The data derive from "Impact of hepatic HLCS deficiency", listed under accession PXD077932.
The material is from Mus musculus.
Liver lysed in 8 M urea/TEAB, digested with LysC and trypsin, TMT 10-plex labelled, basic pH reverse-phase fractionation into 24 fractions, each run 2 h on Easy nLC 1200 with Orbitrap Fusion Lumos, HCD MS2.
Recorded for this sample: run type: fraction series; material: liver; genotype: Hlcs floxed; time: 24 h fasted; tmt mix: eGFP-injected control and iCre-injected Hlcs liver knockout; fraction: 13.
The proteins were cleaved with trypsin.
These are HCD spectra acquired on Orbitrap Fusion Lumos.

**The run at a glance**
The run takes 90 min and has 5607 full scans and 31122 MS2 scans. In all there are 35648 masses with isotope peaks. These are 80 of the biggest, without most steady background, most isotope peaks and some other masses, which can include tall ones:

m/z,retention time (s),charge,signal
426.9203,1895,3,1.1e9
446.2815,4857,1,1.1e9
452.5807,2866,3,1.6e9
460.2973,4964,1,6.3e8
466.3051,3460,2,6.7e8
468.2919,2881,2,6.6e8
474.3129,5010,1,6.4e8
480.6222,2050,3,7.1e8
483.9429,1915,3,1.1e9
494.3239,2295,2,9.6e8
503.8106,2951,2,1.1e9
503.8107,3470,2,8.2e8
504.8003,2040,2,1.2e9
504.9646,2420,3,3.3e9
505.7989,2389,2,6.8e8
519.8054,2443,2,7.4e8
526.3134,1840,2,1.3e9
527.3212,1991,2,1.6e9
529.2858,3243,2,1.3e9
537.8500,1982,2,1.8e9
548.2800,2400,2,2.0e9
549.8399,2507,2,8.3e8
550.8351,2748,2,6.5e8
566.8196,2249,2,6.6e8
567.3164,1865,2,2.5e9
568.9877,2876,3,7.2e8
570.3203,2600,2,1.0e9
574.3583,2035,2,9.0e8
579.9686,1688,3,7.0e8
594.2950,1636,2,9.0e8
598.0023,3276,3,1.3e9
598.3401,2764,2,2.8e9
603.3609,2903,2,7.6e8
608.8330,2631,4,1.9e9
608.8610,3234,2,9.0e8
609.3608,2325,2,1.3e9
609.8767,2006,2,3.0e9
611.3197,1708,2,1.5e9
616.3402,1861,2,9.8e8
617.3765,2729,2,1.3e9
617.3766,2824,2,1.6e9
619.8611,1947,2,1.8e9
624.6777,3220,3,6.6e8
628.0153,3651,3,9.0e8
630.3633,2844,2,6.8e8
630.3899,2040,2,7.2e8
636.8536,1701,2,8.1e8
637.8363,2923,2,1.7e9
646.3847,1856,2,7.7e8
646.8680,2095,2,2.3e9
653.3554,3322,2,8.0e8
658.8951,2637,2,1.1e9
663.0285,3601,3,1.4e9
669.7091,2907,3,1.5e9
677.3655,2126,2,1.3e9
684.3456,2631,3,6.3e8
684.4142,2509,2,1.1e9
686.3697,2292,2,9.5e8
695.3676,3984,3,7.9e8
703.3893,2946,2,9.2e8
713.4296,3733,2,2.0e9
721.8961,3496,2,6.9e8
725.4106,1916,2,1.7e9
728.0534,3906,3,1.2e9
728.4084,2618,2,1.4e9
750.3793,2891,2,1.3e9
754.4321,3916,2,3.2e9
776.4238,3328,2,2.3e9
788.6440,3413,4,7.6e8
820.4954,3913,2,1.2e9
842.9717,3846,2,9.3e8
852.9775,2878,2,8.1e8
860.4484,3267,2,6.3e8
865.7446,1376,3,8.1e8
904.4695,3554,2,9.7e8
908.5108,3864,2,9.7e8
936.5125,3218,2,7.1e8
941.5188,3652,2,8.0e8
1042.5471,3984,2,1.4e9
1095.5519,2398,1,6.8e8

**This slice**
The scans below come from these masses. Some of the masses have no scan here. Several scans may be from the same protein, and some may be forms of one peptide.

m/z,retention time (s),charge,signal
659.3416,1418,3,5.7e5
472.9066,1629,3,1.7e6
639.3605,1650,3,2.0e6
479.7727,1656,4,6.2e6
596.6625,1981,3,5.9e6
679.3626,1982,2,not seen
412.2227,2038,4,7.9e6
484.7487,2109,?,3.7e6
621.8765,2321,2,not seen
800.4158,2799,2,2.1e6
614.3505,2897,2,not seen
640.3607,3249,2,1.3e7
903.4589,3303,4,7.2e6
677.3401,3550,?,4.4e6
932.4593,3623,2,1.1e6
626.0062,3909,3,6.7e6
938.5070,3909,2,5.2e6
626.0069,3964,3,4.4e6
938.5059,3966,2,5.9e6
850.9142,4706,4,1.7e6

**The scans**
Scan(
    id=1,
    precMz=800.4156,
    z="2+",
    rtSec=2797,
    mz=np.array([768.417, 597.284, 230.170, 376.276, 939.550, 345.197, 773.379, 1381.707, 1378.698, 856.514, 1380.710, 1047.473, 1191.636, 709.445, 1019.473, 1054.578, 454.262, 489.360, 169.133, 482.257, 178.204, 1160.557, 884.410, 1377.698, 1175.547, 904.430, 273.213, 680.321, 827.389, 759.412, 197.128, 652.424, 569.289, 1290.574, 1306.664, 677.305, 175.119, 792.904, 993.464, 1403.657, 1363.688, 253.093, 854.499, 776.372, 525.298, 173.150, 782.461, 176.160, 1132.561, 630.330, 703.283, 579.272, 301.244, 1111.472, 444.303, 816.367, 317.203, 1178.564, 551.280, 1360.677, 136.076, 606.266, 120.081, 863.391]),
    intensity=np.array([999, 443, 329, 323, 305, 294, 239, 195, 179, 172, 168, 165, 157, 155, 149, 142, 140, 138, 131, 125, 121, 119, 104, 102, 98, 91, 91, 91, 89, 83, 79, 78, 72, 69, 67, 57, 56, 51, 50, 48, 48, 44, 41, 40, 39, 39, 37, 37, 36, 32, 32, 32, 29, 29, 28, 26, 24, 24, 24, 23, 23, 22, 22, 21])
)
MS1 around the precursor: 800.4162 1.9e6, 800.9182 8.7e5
Peak identities:
376.28 y1
489.36 y2
652.42 y3
709.45 y4
856.51 y5
345.20 b1
482.26 b2
597.28 b3
1111.47 b7
939.55 y6-CH4SO
1054.58 y7-CH4SO
551.28 y7-NH3++
1191.64 y8-CH4SO
579.27 b3-H2O
680.32 b4-CH4SO
827.39 b5-CH4SO
884.41 b6-CH4SO
1047.47 b7-CH4SO
1160.56 b8-CH4SO
317.20 a1
454.26 a2
569.29 a3
768.42 precursor-CH4SO++
120.08 immonium F
136.08 immonium Y
230.17 whole tag
Assignment: [TMT6plex]-DHDM[Oxidation]FGYIK[TMT6plex]
Probability: 0.99
Protein: NADH dehydrogenase [ubiquinone] 1 subunit C2 (Ndufc2, Q9CQ54)

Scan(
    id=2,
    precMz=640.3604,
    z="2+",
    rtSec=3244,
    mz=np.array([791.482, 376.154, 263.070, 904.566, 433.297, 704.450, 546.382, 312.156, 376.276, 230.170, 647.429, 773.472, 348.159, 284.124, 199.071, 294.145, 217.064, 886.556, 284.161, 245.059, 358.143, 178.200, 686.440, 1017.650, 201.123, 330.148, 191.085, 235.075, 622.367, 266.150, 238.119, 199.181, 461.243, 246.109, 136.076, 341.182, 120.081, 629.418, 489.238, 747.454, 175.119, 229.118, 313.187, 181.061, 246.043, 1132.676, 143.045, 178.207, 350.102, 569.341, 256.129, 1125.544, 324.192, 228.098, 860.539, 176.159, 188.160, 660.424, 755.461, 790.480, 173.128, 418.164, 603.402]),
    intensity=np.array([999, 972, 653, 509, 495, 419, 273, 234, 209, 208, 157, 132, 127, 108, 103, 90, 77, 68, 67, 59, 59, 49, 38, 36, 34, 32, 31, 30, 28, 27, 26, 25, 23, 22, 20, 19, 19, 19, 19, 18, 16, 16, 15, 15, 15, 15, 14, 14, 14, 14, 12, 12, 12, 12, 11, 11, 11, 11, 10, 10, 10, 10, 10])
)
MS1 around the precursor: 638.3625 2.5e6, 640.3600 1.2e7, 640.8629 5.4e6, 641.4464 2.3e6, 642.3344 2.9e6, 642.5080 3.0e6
Peak identities:
376.28 y1
433.30 y2
546.38 y3
647.43 y4
704.45 y5
791.48 y6
904.57 y7
1017.65 y8
1132.68 y9
263.07 b2
376.15 b3
489.24 b4
629.42 y4-H2O
686.44 y5-H2O
773.47 y6-H2O
886.56 y7-H2O
199.07 b2-CH4SO
245.06 b2-H2O
312.16 b3-CH4SO
358.14 b3-H2O
235.08 a2
348.16 a3
461.24 a4
173.13 internal-IS-CO
201.12 internal-IS
228.10 internal-SGT-H2O
229.12 internal-DI
246.11 internal-SGT
230.17 whole tag
Assignment: M[Oxidation]DIISGTLGK[TMT6plex]
Probability: 0.99
Protein: 5-aminolevulinate synthase, non-specific, mitochondrial (Alas1, Q8VC19)

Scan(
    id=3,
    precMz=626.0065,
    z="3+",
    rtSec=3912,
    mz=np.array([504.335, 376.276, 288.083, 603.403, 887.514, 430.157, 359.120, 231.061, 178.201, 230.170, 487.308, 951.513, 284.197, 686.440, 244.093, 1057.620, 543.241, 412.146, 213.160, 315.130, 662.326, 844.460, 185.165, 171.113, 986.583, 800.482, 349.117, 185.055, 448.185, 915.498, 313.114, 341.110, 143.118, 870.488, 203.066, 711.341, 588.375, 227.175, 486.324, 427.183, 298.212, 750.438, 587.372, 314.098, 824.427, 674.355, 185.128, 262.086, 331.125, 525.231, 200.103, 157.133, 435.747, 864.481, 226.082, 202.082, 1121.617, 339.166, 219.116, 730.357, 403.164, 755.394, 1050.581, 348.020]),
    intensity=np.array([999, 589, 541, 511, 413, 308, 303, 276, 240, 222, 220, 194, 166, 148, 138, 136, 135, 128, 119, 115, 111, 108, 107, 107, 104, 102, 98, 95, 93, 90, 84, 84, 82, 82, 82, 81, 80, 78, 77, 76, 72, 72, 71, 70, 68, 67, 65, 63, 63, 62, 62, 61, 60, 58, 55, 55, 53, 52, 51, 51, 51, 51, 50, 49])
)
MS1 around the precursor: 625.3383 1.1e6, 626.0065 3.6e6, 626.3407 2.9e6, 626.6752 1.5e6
Peak identities:
376.28 y1
504.34 y2
603.40 y3
750.44 y4
864.48 y5
951.51 y6
1050.58 y7
1121.62 y8
231.06 b2
288.08 b3
359.12 b4
430.16 b5
543.24 b6
755.39 b8
486.32 y2-H2O
487.31 y2-NH3
686.44 y4-CH4SO
800.48 y5-CH4SO
887.51 y6-CH4SO
986.58 y7-CH4SO
1057.62 y8-CH4SO
341.11 b4-H2O
412.15 b5-H2O
525.23 b6-H2O
203.07 a2
331.13 a4
143.12 internal-VA-CO
157.13 internal-AI-CO
171.11 internal-VA
185.13 internal-AI
185.17 internal-LV-CO
200.10 internal-GAA
202.08 internal-SN
213.16 internal-LV
227.18 internal-IL
244.09 internal-DGA
262.09 internal-NM[Oxidation]
284.20 internal-LVA
298.21 internal-AIL
315.13 internal-DGAA
349.12 internal-SNM[Oxidation]
448.19 internal-VSNM[Oxidation]
230.17 whole tag
Assignment: DDGAAILVAVSNM[Oxidation]VQK[TMT6plex]
Probability: 0.99
Protein: NADH-ubiquinone oxidoreductase 75 kDa subunit, mitochondrial (Ndufs1, Q91VD9)

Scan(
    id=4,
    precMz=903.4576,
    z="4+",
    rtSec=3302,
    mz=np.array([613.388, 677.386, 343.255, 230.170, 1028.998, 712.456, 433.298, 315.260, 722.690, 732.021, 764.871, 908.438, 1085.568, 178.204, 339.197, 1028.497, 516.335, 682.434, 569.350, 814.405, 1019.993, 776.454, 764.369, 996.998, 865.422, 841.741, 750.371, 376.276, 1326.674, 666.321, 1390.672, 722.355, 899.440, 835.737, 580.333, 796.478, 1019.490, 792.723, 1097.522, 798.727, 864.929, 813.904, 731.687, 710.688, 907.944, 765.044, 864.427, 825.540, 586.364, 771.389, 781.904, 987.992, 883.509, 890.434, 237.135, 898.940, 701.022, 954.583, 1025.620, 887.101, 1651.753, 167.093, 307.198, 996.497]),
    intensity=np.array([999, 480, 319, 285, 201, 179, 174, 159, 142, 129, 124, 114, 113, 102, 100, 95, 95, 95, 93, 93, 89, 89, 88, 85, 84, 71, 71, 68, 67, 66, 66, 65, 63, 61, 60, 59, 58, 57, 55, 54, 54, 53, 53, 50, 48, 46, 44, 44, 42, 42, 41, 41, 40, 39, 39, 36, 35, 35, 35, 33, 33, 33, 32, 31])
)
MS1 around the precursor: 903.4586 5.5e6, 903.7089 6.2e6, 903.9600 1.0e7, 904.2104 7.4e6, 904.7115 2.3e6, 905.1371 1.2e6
Peak identities:
376.28 y1
433.30 y2
580.33 y3
677.39 y4
339.20 y4++
776.45 y5
343.26 b1
569.35 b3
682.43 b4
796.48 b5
883.51 b6
1085.57 b8
1390.67 b11
764.37 b12++
813.90 b13++
864.43 b14++
907.94 b15++
1028.50 b18++
731.69 b19+++
516.34 y3-CH4SO
613.39 y4-CH4SO
307.20 y4-CH4SO++
712.46 y5-CH4SO
825.54 y6-CH4SO
954.58 y7-CH4SO
1025.62 y8-CH4SO
1326.67 b11-CH4SO
1019.49 b18-H2O++
1019.99 b18-NH3++
315.26 a1
230.17 whole tag
732.02 b19+++ isotope
764.87 b12++ isotope
814.41 b13++ isotope
864.93 b14++ isotope
1029.00 b18++ isotope
Assignment: [TMT6plex]-IPEINSSDM[Oxidation]SAHVTSPSGHVTEAEIVPM[Oxidation]GK[TMT6plex]
Probability: 0.99
Protein: Filamin-B (Flnb, Q80X90)

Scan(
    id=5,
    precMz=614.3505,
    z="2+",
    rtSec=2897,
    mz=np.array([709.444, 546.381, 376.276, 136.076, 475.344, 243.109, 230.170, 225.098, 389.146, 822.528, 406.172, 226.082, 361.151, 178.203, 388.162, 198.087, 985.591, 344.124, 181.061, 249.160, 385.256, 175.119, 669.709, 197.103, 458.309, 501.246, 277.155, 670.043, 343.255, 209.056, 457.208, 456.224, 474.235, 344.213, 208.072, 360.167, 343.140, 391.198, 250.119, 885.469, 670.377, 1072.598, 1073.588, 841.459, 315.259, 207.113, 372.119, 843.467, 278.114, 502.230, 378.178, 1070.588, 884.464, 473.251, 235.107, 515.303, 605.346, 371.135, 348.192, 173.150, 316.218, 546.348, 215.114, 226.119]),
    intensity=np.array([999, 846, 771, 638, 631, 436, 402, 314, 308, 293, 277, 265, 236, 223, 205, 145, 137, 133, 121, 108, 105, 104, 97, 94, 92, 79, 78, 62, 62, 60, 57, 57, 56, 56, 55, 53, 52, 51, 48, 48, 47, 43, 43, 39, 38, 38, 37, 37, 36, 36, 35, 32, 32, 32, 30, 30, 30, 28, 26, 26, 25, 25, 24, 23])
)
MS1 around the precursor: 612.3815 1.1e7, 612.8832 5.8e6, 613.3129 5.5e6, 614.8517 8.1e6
Peak identities:
376.28 y1
475.34 y2
546.38 y3
709.44 y4
822.53 y5
985.59 y6
243.11 b2
406.17 b3
225.10 b2-H2O
226.08 b2-NH3
388.16 b3-H2O
389.15 b3-NH3
501.25 b4-H2O
502.23 b4-NH3
215.11 a2
378.18 a3
605.35 precursor-H2O++
207.11 internal-YA-CO
235.11 internal-YA
249.16 internal-YL-CO
250.12 internal-NY-CO
277.16 internal-YL
278.11 internal-NY
348.19 internal-LYA
391.20 internal-NYL
136.08 immonium Y
230.17 whole tag
Assignment: QNYLYAVK[TMT6plex]
Probability: 0.99
Protein: NADH dehydrogenase [ubiquinone] 1 subunit C2 (Ndufc2, Q9CQ54)

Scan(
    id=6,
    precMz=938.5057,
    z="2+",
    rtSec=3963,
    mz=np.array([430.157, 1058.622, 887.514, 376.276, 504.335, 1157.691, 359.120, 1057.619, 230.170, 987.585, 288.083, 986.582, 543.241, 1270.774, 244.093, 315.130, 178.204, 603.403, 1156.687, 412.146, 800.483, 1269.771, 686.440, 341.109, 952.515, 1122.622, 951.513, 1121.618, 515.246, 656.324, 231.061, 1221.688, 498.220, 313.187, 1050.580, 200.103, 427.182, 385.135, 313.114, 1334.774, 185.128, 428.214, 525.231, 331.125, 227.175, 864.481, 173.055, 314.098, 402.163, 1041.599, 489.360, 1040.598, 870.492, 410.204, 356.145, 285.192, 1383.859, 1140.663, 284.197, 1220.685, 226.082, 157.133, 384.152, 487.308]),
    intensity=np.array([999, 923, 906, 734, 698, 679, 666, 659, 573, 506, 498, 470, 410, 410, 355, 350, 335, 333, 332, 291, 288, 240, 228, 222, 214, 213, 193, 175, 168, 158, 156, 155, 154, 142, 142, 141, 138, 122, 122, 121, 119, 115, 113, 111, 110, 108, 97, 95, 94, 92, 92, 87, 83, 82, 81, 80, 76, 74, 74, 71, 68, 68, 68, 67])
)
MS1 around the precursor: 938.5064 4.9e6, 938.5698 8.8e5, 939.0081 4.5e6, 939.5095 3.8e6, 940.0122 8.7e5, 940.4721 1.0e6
Same neutral mass as scan 3, in a different charge state. The peaks in common include scan 3's b6, y1, y2, y3, y5, y6, y7 and y8.
Peak identities:
376.28 y1
504.34 y2
603.40 y3
864.48 y5
951.51 y6
1050.58 y7
1121.62 y8
1220.69 y9
231.06 b2
288.08 b3
359.12 b4
430.16 b5
543.24 b6
656.32 b7
487.31 y2-NH3
686.44 y4-CH4SO
800.48 y5-CH4SO
887.51 y6-CH4SO
986.58 y7-CH4SO
1057.62 y8-CH4SO
1156.69 y9-CH4SO
1269.77 y10-CH4SO
341.11 b4-H2O
412.15 b5-H2O
525.23 b6-H2O
331.13 a4
402.16 a5
515.25 a6
200.10 internal-GAA
244.09 internal-DGA
284.20 internal-LVA
313.19 internal-GAAI
315.13 internal-DGAA
230.17 whole tag
952.52 y6 isotope
987.59 y7-CH4SO isotope
1122.62 y8 isotope
Assignment: DDGAAILVAVSNM[Oxidation]VQK[TMT6plex]
Probability: 0.99
Protein: NADH-ubiquinone oxidoreductase 75 kDa subunit, mitochondrial (Ndufs1, Q91VD9)

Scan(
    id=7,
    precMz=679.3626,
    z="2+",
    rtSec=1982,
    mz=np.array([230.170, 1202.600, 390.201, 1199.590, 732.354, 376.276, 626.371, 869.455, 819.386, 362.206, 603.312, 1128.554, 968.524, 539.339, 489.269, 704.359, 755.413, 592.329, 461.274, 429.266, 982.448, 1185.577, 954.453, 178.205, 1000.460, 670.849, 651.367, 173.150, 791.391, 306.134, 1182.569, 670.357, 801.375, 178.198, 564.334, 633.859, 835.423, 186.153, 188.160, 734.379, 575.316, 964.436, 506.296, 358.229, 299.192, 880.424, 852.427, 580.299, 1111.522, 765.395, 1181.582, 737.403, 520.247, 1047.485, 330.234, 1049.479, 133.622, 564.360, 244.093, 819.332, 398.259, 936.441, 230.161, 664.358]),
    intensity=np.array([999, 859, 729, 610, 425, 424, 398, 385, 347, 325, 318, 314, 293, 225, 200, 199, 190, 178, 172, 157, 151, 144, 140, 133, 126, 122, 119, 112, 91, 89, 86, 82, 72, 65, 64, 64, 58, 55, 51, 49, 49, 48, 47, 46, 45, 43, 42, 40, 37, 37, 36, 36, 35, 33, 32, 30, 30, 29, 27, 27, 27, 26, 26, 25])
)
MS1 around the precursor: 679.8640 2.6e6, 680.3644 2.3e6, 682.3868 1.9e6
Peak identities:
376.28 y1
539.34 y2
626.37 y3
755.41 y4
869.46 y5
968.52 y6
390.20 b1
489.27 b2
603.31 b3
732.35 b4
819.39 b5
982.45 b6
737.40 y4-H2O
852.43 y5-NH3
801.38 b5-H2O
964.44 b6-H2O
362.21 a1
461.27 a2
575.32 a3
704.36 a4
791.39 a5
954.45 a6
670.36 precursor-H2O++
670.85 precursor-NH3++
244.09 internal-NE
230.17 whole tag
Assignment: [TMT6plex]-C[Carbamidomethyl]VNESYK[TMT6plex]
Probability: 0.99
Protein: Palmitoyl-protein thioesterase 1 (Ppt1, O88531)

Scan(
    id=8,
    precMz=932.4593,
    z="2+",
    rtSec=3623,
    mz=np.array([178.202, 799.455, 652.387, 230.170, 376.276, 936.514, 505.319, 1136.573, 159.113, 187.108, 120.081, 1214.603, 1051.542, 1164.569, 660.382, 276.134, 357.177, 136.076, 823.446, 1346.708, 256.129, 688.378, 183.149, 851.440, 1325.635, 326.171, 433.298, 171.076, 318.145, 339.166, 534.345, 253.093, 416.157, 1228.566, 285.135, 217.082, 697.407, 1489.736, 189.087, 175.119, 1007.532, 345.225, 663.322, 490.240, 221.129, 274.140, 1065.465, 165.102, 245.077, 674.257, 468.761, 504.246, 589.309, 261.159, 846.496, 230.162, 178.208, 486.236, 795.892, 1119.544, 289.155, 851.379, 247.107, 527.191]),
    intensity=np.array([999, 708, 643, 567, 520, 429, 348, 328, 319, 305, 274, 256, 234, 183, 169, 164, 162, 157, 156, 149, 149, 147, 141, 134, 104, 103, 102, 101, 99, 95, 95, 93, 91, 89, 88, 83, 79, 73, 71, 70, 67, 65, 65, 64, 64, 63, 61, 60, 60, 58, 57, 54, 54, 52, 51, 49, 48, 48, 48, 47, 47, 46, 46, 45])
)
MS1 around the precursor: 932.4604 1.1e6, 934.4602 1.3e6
Peak identities:
376.28 y1
505.32 y2
652.39 y3
799.46 y4
936.51 y5
1051.54 y6
1214.60 y7
1489.74 y9
795.89 y10++
187.11 b2
274.14 b3
1065.47 b9
1325.64 y8-NH3
663.32 y8-NH3++
256.13 b3-H2O
357.18 b4-H2O
504.25 b5-H2O
159.11 a2
171.08 internal-ST-H2O
189.09 internal-ST
253.09 internal-DH
276.13 internal-FQ
285.14 internal-HF
416.16 internal-YDH
120.08 immonium F
136.08 immonium Y
230.17 whole tag
Assignment: SVSTFQYDHFFEK[TMT6plex]
Probability: 0.99
Protein: 5-aminolevulinate synthase, non-specific, mitochondrial (Alas1, Q8VC19)

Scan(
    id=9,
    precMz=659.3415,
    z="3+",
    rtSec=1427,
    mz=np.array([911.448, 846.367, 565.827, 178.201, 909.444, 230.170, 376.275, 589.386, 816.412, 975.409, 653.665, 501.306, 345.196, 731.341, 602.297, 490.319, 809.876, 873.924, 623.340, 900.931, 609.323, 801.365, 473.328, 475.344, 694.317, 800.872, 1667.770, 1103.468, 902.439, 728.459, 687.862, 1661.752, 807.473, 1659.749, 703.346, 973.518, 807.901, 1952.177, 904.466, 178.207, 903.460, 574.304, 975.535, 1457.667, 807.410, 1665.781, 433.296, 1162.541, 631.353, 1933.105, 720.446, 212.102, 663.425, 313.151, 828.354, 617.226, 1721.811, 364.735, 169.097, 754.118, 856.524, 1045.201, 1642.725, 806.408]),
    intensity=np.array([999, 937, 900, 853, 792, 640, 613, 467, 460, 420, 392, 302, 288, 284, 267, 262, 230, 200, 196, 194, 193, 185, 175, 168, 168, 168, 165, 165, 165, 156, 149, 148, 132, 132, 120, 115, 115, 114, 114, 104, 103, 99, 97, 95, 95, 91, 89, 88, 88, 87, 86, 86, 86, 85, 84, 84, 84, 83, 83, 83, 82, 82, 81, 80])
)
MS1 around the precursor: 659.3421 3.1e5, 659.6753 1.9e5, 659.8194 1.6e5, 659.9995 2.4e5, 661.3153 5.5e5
Peak identities:
376.28 y1
490.32 y2
589.39 y3
501.31 y6++
565.83 y7++
623.34 y8++
687.86 y9++
816.41 y11++
345.20 b1
602.30 b3
731.34 b4
846.37 b5
975.41 b6
1103.47 b7
694.32 b9++
800.87 b11++
728.46 y4-NH3
364.74 y4-NH3++
856.52 y5-NH3
807.41 y11-H2O++
807.90 y11-NH3++
828.35 b5-H2O
574.30 a3
703.35 a4
653.67 precursor-NH3+++
230.17 whole tag
Assignment: [TMT6plex]-DQEEDEQQRVNK[TMT6plex]
Probability: 0.99
Protein: Rab GTPase-binding effector protein 1 (Rabep1, O35551)

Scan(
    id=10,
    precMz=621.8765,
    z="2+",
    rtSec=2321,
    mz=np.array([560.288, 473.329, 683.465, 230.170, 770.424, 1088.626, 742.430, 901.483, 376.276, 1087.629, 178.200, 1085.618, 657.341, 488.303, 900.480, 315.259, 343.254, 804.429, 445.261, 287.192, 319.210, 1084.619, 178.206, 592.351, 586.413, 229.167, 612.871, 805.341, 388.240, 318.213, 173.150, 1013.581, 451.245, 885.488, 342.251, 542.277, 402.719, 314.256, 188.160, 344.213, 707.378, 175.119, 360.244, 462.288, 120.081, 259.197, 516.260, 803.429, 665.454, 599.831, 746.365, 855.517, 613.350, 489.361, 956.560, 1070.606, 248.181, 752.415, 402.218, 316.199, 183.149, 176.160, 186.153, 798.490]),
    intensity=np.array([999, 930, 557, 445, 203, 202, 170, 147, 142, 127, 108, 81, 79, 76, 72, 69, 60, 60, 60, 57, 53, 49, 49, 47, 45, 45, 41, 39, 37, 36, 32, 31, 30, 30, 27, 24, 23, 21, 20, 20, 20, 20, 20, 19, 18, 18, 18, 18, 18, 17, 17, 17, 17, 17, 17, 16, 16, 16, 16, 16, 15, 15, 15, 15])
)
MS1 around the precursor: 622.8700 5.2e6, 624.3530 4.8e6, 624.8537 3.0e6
Peak identities:
376.28 y1
473.33 y2
586.41 y3
683.47 y4
798.49 y5
855.52 y6
956.56 y7
287.19 b1
388.24 b2
445.26 b3
560.29 b4
657.34 b5
770.42 b6
665.45 y4-H2O
542.28 b4-H2O
752.42 b6-H2O
259.20 a1
360.24 a2
742.43 a6
612.87 precursor-H2O++
230.17 whole tag
Assignment: [TMT6plex]-GTGDPLPK[TMT6plex]
Probability: 0.99
Protein: Elongin-A (Eloa, Q8CB77)
Probably co-isolated: [TMT6plex]-IPPDSEK[TMT6plex]/2 at m/z 622.37, with y3 592.35, y4 707.38, y5 804.43, y6 901.48

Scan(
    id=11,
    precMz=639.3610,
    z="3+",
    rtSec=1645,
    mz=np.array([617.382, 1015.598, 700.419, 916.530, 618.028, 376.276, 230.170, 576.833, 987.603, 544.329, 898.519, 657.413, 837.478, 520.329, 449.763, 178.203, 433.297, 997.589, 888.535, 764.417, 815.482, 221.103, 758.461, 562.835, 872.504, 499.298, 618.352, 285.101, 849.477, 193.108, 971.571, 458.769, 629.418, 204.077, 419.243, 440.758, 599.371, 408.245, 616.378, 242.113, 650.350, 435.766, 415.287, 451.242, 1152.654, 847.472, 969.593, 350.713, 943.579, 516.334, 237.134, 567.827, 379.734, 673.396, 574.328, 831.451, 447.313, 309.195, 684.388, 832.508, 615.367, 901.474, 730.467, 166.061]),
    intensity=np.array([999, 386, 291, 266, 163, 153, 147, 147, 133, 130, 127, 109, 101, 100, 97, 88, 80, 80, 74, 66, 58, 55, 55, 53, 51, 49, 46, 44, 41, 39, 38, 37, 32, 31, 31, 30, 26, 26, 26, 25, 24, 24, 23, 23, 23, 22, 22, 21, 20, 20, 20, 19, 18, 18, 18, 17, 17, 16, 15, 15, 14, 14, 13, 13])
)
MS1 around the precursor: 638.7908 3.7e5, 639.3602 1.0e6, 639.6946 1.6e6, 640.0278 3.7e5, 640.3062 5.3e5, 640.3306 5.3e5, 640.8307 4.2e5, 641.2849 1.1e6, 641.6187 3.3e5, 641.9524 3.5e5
Peak identities:
376.28 y1
433.30 y2
520.33 y3
617.38 y4
309.20 y4++
764.42 y5
901.47 y6
451.24 y6++
415.29 b2
544.33 b3
657.41 b4
758.46 b5
379.73 b5++
815.48 b6
408.25 b6++
916.53 b7
458.77 b7++
1015.60 b8
1152.65 b9
576.83 b9++
650.35 b10++
599.37 y4-H2O
700.42 y5-CH4SO
837.48 y6-CH4SO
419.24 y6-CH4SO++
898.52 b7-H2O
449.76 b7-H2O++
997.59 b8-H2O
499.30 b8-H2O++
567.83 b9-H2O++
516.33 a3
629.42 a4
730.47 a5
888.54 a7
987.60 a8
618.03 precursor-CH4SO+++
237.13 internal-VH
242.11 internal-PSG
285.10 internal-HM[Oxidation]
230.17 whole tag
Assignment: [TMT6plex]-KGEITGTVHM[Oxidation]PSGK[TMT6plex]
Probability: 0.60
Lower-ranked matches: K[TMT6plex]GEITGTVHM[Oxidation]PSGK[TMT6plex] [0.35]
The site of the modification is ambiguous.
Protein: Filamin-B (Flnb, Q80X90)

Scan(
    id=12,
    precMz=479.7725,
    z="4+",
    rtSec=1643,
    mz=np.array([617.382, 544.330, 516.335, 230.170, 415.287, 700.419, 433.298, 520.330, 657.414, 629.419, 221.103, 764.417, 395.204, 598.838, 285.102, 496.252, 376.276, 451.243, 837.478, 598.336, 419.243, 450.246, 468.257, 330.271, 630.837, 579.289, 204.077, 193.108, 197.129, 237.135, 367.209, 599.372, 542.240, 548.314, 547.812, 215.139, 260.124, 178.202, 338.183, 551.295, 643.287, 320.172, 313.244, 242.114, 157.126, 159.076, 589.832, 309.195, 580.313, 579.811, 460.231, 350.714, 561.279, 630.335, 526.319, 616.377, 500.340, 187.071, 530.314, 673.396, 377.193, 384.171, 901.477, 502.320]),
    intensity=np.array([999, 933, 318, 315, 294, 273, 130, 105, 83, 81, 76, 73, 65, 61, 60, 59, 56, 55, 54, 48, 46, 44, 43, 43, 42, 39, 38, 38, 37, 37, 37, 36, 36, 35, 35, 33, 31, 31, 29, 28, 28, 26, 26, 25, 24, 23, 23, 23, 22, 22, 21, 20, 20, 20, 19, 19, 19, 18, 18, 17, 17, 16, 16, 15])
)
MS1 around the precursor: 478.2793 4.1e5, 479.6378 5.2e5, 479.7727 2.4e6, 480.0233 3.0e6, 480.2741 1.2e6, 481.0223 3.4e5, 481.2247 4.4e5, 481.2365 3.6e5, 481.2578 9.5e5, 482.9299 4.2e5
Peak identities:
376.28 y1
433.30 y2
520.33 y3
617.38 y4
309.20 y4++
764.42 y5
901.48 y6
451.24 y6++
551.30 y8++
579.81 y9++
630.34 y10++
415.29 b2
544.33 b3
657.41 b4
502.32 y3-H2O
599.37 y4-H2O
700.42 y5-CH4SO
837.48 y6-CH4SO
419.24 y6-CH4SO++
547.81 y9-CH4SO++
598.34 y10-CH4SO++
526.32 b3-H2O
330.27 a1
516.34 a3
629.42 a4
159.08 internal-TG
187.07 internal-GE
197.13 internal-IT-H2O
215.14 internal-IT
237.14 internal-VH
242.11 internal-PSG
260.12 internal-TGT
285.10 internal-HM[Oxidation]
320.17 internal-TVH-H2O
338.18 internal-TVH
384.17 internal-VHM[Oxidation]
395.20 internal-GTVH
230.17 whole tag
548.31 y9-CH4SO++ isotope
580.31 y9++ isotope
598.84 y10-CH4SO++ isotope
Assignment: K[TMT6plex]GEITGTVHM[Oxidation]PSGK[TMT6plex]
Probability: 0.98
Protein: Filamin-B (Flnb, Q80X90)

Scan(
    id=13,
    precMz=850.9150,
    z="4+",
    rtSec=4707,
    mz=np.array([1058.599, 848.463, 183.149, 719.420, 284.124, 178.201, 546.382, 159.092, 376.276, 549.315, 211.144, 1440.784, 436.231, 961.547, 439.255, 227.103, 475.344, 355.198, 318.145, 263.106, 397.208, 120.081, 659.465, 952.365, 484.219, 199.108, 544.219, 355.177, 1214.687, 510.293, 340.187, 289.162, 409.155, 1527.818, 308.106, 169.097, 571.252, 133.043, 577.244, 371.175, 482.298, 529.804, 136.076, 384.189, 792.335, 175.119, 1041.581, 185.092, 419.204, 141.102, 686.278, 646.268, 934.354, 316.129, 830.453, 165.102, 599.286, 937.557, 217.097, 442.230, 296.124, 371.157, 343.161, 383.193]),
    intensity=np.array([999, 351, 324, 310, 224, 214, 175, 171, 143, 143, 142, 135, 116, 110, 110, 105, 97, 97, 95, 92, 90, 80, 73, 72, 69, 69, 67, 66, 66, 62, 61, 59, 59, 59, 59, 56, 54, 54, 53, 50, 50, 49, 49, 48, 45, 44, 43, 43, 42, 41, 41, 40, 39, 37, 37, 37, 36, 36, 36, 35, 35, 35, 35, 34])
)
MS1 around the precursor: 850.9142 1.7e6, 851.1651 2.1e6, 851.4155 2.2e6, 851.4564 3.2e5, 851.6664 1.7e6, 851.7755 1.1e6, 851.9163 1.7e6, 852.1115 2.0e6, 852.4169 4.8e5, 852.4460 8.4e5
Peak identities: none
Assignment: unidentified

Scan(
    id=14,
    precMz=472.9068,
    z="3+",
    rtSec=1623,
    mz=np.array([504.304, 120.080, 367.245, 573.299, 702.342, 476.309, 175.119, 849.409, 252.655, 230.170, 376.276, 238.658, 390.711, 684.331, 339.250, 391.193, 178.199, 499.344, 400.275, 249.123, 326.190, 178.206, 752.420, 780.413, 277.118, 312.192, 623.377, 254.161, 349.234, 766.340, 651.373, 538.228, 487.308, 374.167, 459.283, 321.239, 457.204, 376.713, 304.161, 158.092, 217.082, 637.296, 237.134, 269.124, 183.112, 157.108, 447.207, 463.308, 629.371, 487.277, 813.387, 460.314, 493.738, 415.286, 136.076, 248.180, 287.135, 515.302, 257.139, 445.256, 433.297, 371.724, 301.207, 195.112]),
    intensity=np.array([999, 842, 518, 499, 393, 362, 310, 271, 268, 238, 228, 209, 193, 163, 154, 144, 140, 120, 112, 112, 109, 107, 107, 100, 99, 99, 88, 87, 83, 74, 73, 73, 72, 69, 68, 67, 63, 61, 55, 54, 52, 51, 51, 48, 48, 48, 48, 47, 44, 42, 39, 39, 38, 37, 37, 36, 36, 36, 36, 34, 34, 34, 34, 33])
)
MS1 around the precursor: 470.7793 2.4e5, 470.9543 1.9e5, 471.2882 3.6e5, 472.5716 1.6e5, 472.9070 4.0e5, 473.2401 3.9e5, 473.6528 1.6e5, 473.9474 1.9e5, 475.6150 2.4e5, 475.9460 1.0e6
Peak identities:
175.12 y1
304.16 y2
391.19 y3
538.23 y4
637.30 y5
766.34 y6
457.20 y7++
254.16 b2
367.25 b3
504.30 b4
252.66 b4++
651.37 b5
326.19 b5++
780.41 b6
390.71 b6++
157.11 y1-H2O
158.09 y1-NH3
287.14 y2-NH3
374.17 y3-NH3
573.30 y5-CH4SO
702.34 y6-CH4SO
849.41 y7-CH4SO
237.13 b2-NH3
349.23 b3-H2O
487.28 b4-NH3
339.25 a3
476.31 a4
623.38 a5
752.42 a6
217.08 internal-SE
249.12 internal-FE-CO
277.12 internal-FE
120.08 immonium F
Assignment: RPLHFEVM[Oxidation]SER
Probability: 0.99
Protein: 5-aminolevulinate synthase, non-specific, mitochondrial (Alas1, Q8VC19)

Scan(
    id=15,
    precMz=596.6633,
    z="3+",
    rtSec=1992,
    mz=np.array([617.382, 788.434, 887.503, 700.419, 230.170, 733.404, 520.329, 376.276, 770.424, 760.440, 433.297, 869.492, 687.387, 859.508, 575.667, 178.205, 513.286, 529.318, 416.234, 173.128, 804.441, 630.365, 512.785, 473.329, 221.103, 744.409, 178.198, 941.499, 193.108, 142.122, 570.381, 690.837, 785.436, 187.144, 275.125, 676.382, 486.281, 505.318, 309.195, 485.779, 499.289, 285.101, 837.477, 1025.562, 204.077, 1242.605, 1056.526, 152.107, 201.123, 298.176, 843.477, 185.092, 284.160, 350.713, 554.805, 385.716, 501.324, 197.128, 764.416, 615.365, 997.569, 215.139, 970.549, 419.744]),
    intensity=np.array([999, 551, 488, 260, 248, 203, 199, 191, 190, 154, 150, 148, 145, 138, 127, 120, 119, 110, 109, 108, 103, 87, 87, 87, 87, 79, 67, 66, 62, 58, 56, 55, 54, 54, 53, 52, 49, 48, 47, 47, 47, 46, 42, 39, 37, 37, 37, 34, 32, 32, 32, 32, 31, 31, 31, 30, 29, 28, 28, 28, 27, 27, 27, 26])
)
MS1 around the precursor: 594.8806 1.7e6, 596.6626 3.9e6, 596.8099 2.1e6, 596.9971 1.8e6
Compared with scan 12, this peptide measures about 128.09 Da lighter. Shared peaks include that scan's y1, y2, y3, y4, y4++ and y5. Shifted by that mass: that scan's b3 to 416.23 (b2 here), b4 to 529.32 (b3 here).
Peak identities:
376.28 y1
433.30 y2
520.33 y3
617.38 y4
309.20 y4++
764.42 y5
416.23 b2
529.32 b3
630.37 b4
687.39 b5
788.43 b6
887.50 b7
512.79 b8++
700.42 y5-CH4SO
837.48 y6-CH4SO
770.42 b6-H2O
869.49 b7-H2O
501.32 a3
760.44 a6
859.51 a7
173.13 internal-TV-CO
185.09 internal-PS
187.14 internal-IT-CO
197.13 internal-IT-H2O
201.12 internal-TV
215.14 internal-IT
285.10 internal-HM[Oxidation]
230.17 whole tag
Assignment: [TMT6plex]-GEITGTVHM[Oxidation]PSGK[TMT6plex]
Probability: 0.99
Protein: Filamin-B (Flnb, Q80X90)

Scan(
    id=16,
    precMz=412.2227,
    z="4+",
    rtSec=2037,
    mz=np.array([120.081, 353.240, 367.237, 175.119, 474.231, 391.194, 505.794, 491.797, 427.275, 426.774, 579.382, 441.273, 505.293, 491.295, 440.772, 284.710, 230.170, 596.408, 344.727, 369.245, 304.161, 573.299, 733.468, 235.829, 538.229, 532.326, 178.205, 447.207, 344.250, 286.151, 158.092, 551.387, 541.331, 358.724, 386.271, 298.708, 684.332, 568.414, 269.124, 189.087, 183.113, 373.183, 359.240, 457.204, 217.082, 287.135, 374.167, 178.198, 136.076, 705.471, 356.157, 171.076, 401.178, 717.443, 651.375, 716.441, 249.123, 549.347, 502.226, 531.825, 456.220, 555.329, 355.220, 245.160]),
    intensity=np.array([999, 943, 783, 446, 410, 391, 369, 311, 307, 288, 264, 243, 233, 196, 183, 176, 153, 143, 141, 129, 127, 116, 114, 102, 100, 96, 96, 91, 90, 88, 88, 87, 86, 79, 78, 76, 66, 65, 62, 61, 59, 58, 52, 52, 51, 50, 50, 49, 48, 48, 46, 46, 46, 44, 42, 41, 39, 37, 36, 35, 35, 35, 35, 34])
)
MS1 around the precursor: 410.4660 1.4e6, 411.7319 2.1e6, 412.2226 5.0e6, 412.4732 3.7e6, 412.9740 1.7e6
Against scan 14, this peptide measures about 229.16 Da heavier. Recurring here: that scan's y1, y2, y3, y4 and y7++. Moved by the same mass, divided by the ion's charge: that scan's b3 to 596.41, b4 to 733.47, b4++ to 367.24, b5++ to 440.77, b6++ to 505.29.
Peak identities:
175.12 y1
304.16 y2
391.19 y3
538.23 y4
457.20 y7++
386.27 b1
596.41 b3
298.71 b3++
733.47 b4
367.24 b4++
245.16 b4+++
440.77 b5++
505.29 b6++
158.09 y1-NH3
286.15 y2-H2O
287.14 y2-NH3
373.18 y3-H2O
374.17 y3-NH3
474.23 y4-CH4SO
573.30 y5-CH4SO
579.38 b3-NH3
716.44 b4-NH3
358.72 b4-NH3++
568.41 a3
705.47 a4
189.09 internal-SE-CO
217.08 internal-SE
120.08 immonium F
230.17 whole tag
Assignment: [TMT6plex]-RPLHFEVM[Oxidation]SER
Probability: 0.99
Protein: 5-aminolevulinate synthase, non-specific, mitochondrial (Alas1, Q8VC19)

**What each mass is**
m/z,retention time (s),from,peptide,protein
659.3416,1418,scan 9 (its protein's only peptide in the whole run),[TMT6plex]-DQEEDEQQRVNK[TMT6plex],Rabep1 (rests on one peptide)
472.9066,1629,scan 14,RPLHFEVM[Oxidation]SER,Alas1
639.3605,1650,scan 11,[TMT6plex]-KGEITGTVHM[Oxidation]PSGK[TMT6plex] (site uncertain),Flnb
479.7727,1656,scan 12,K[TMT6plex]GEITGTVHM[Oxidation]PSGK[TMT6plex],Flnb
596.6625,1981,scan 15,[TMT6plex]-GEITGTVHM[Oxidation]PSGK[TMT6plex],Flnb
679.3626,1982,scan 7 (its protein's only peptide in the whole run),[TMT6plex]-C[Carbamidomethyl]VNESYK[TMT6plex],Ppt1 (rests on one peptide)
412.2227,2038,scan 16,[TMT6plex]-RPLHFEVM[Oxidation]SER,Alas1
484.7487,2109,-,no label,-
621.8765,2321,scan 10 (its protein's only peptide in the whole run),[TMT6plex]-GTGDPLPK[TMT6plex],Eloa (rests on one peptide)
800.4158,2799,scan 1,[TMT6plex]-DHDM[Oxidation]FGYIK[TMT6plex],Ndufc2
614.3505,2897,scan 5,QNYLYAVK[TMT6plex],Ndufc2
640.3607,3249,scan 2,M[Oxidation]DIISGTLGK[TMT6plex],Alas1
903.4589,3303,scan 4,[TMT6plex]-IPEINSSDM[Oxidation]SAHVTSPSGHVTEAEIVPM[Oxidation]GK[TMT6plex],Flnb
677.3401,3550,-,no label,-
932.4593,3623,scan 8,SVSTFQYDHFFEK[TMT6plex],Alas1
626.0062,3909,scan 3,DDGAAILVAVSNM[Oxidation]VQK[TMT6plex],Ndufs1
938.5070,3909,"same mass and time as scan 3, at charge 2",DDGAAILVAVSNM[Oxidation]VQK[TMT6plex],Ndufs1
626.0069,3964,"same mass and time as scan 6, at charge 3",DDGAAILVAVSNM[Oxidation]VQK[TMT6plex],Ndufs1
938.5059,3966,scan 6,DDGAAILVAVSNM[Oxidation]VQK[TMT6plex],Ndufs1
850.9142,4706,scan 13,no label,-

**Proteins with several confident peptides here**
- Scans 1 and 5: 2 peptides of NADH dehydrogenase [ubiquinone] 1 subunit C2 (Ndufc2, Q9CQ54). These scans cover residues 79-95 of its 120 residues.
- Scans 2, 8, 14 and 16: 3 peptides of 5-aminolevulinate synthase, non-specific, mitochondrial (Alas1, Q8VC19). These scans cover residues 195-207, 438-447 and 616-626 of its 642 residues.
- Scans 4, 11, 12 and 15: 3 peptides of Filamin-B (Flnb, Q80X90). These scans cover residues 1757-1770 and 2121-2150 of its 2602 residues.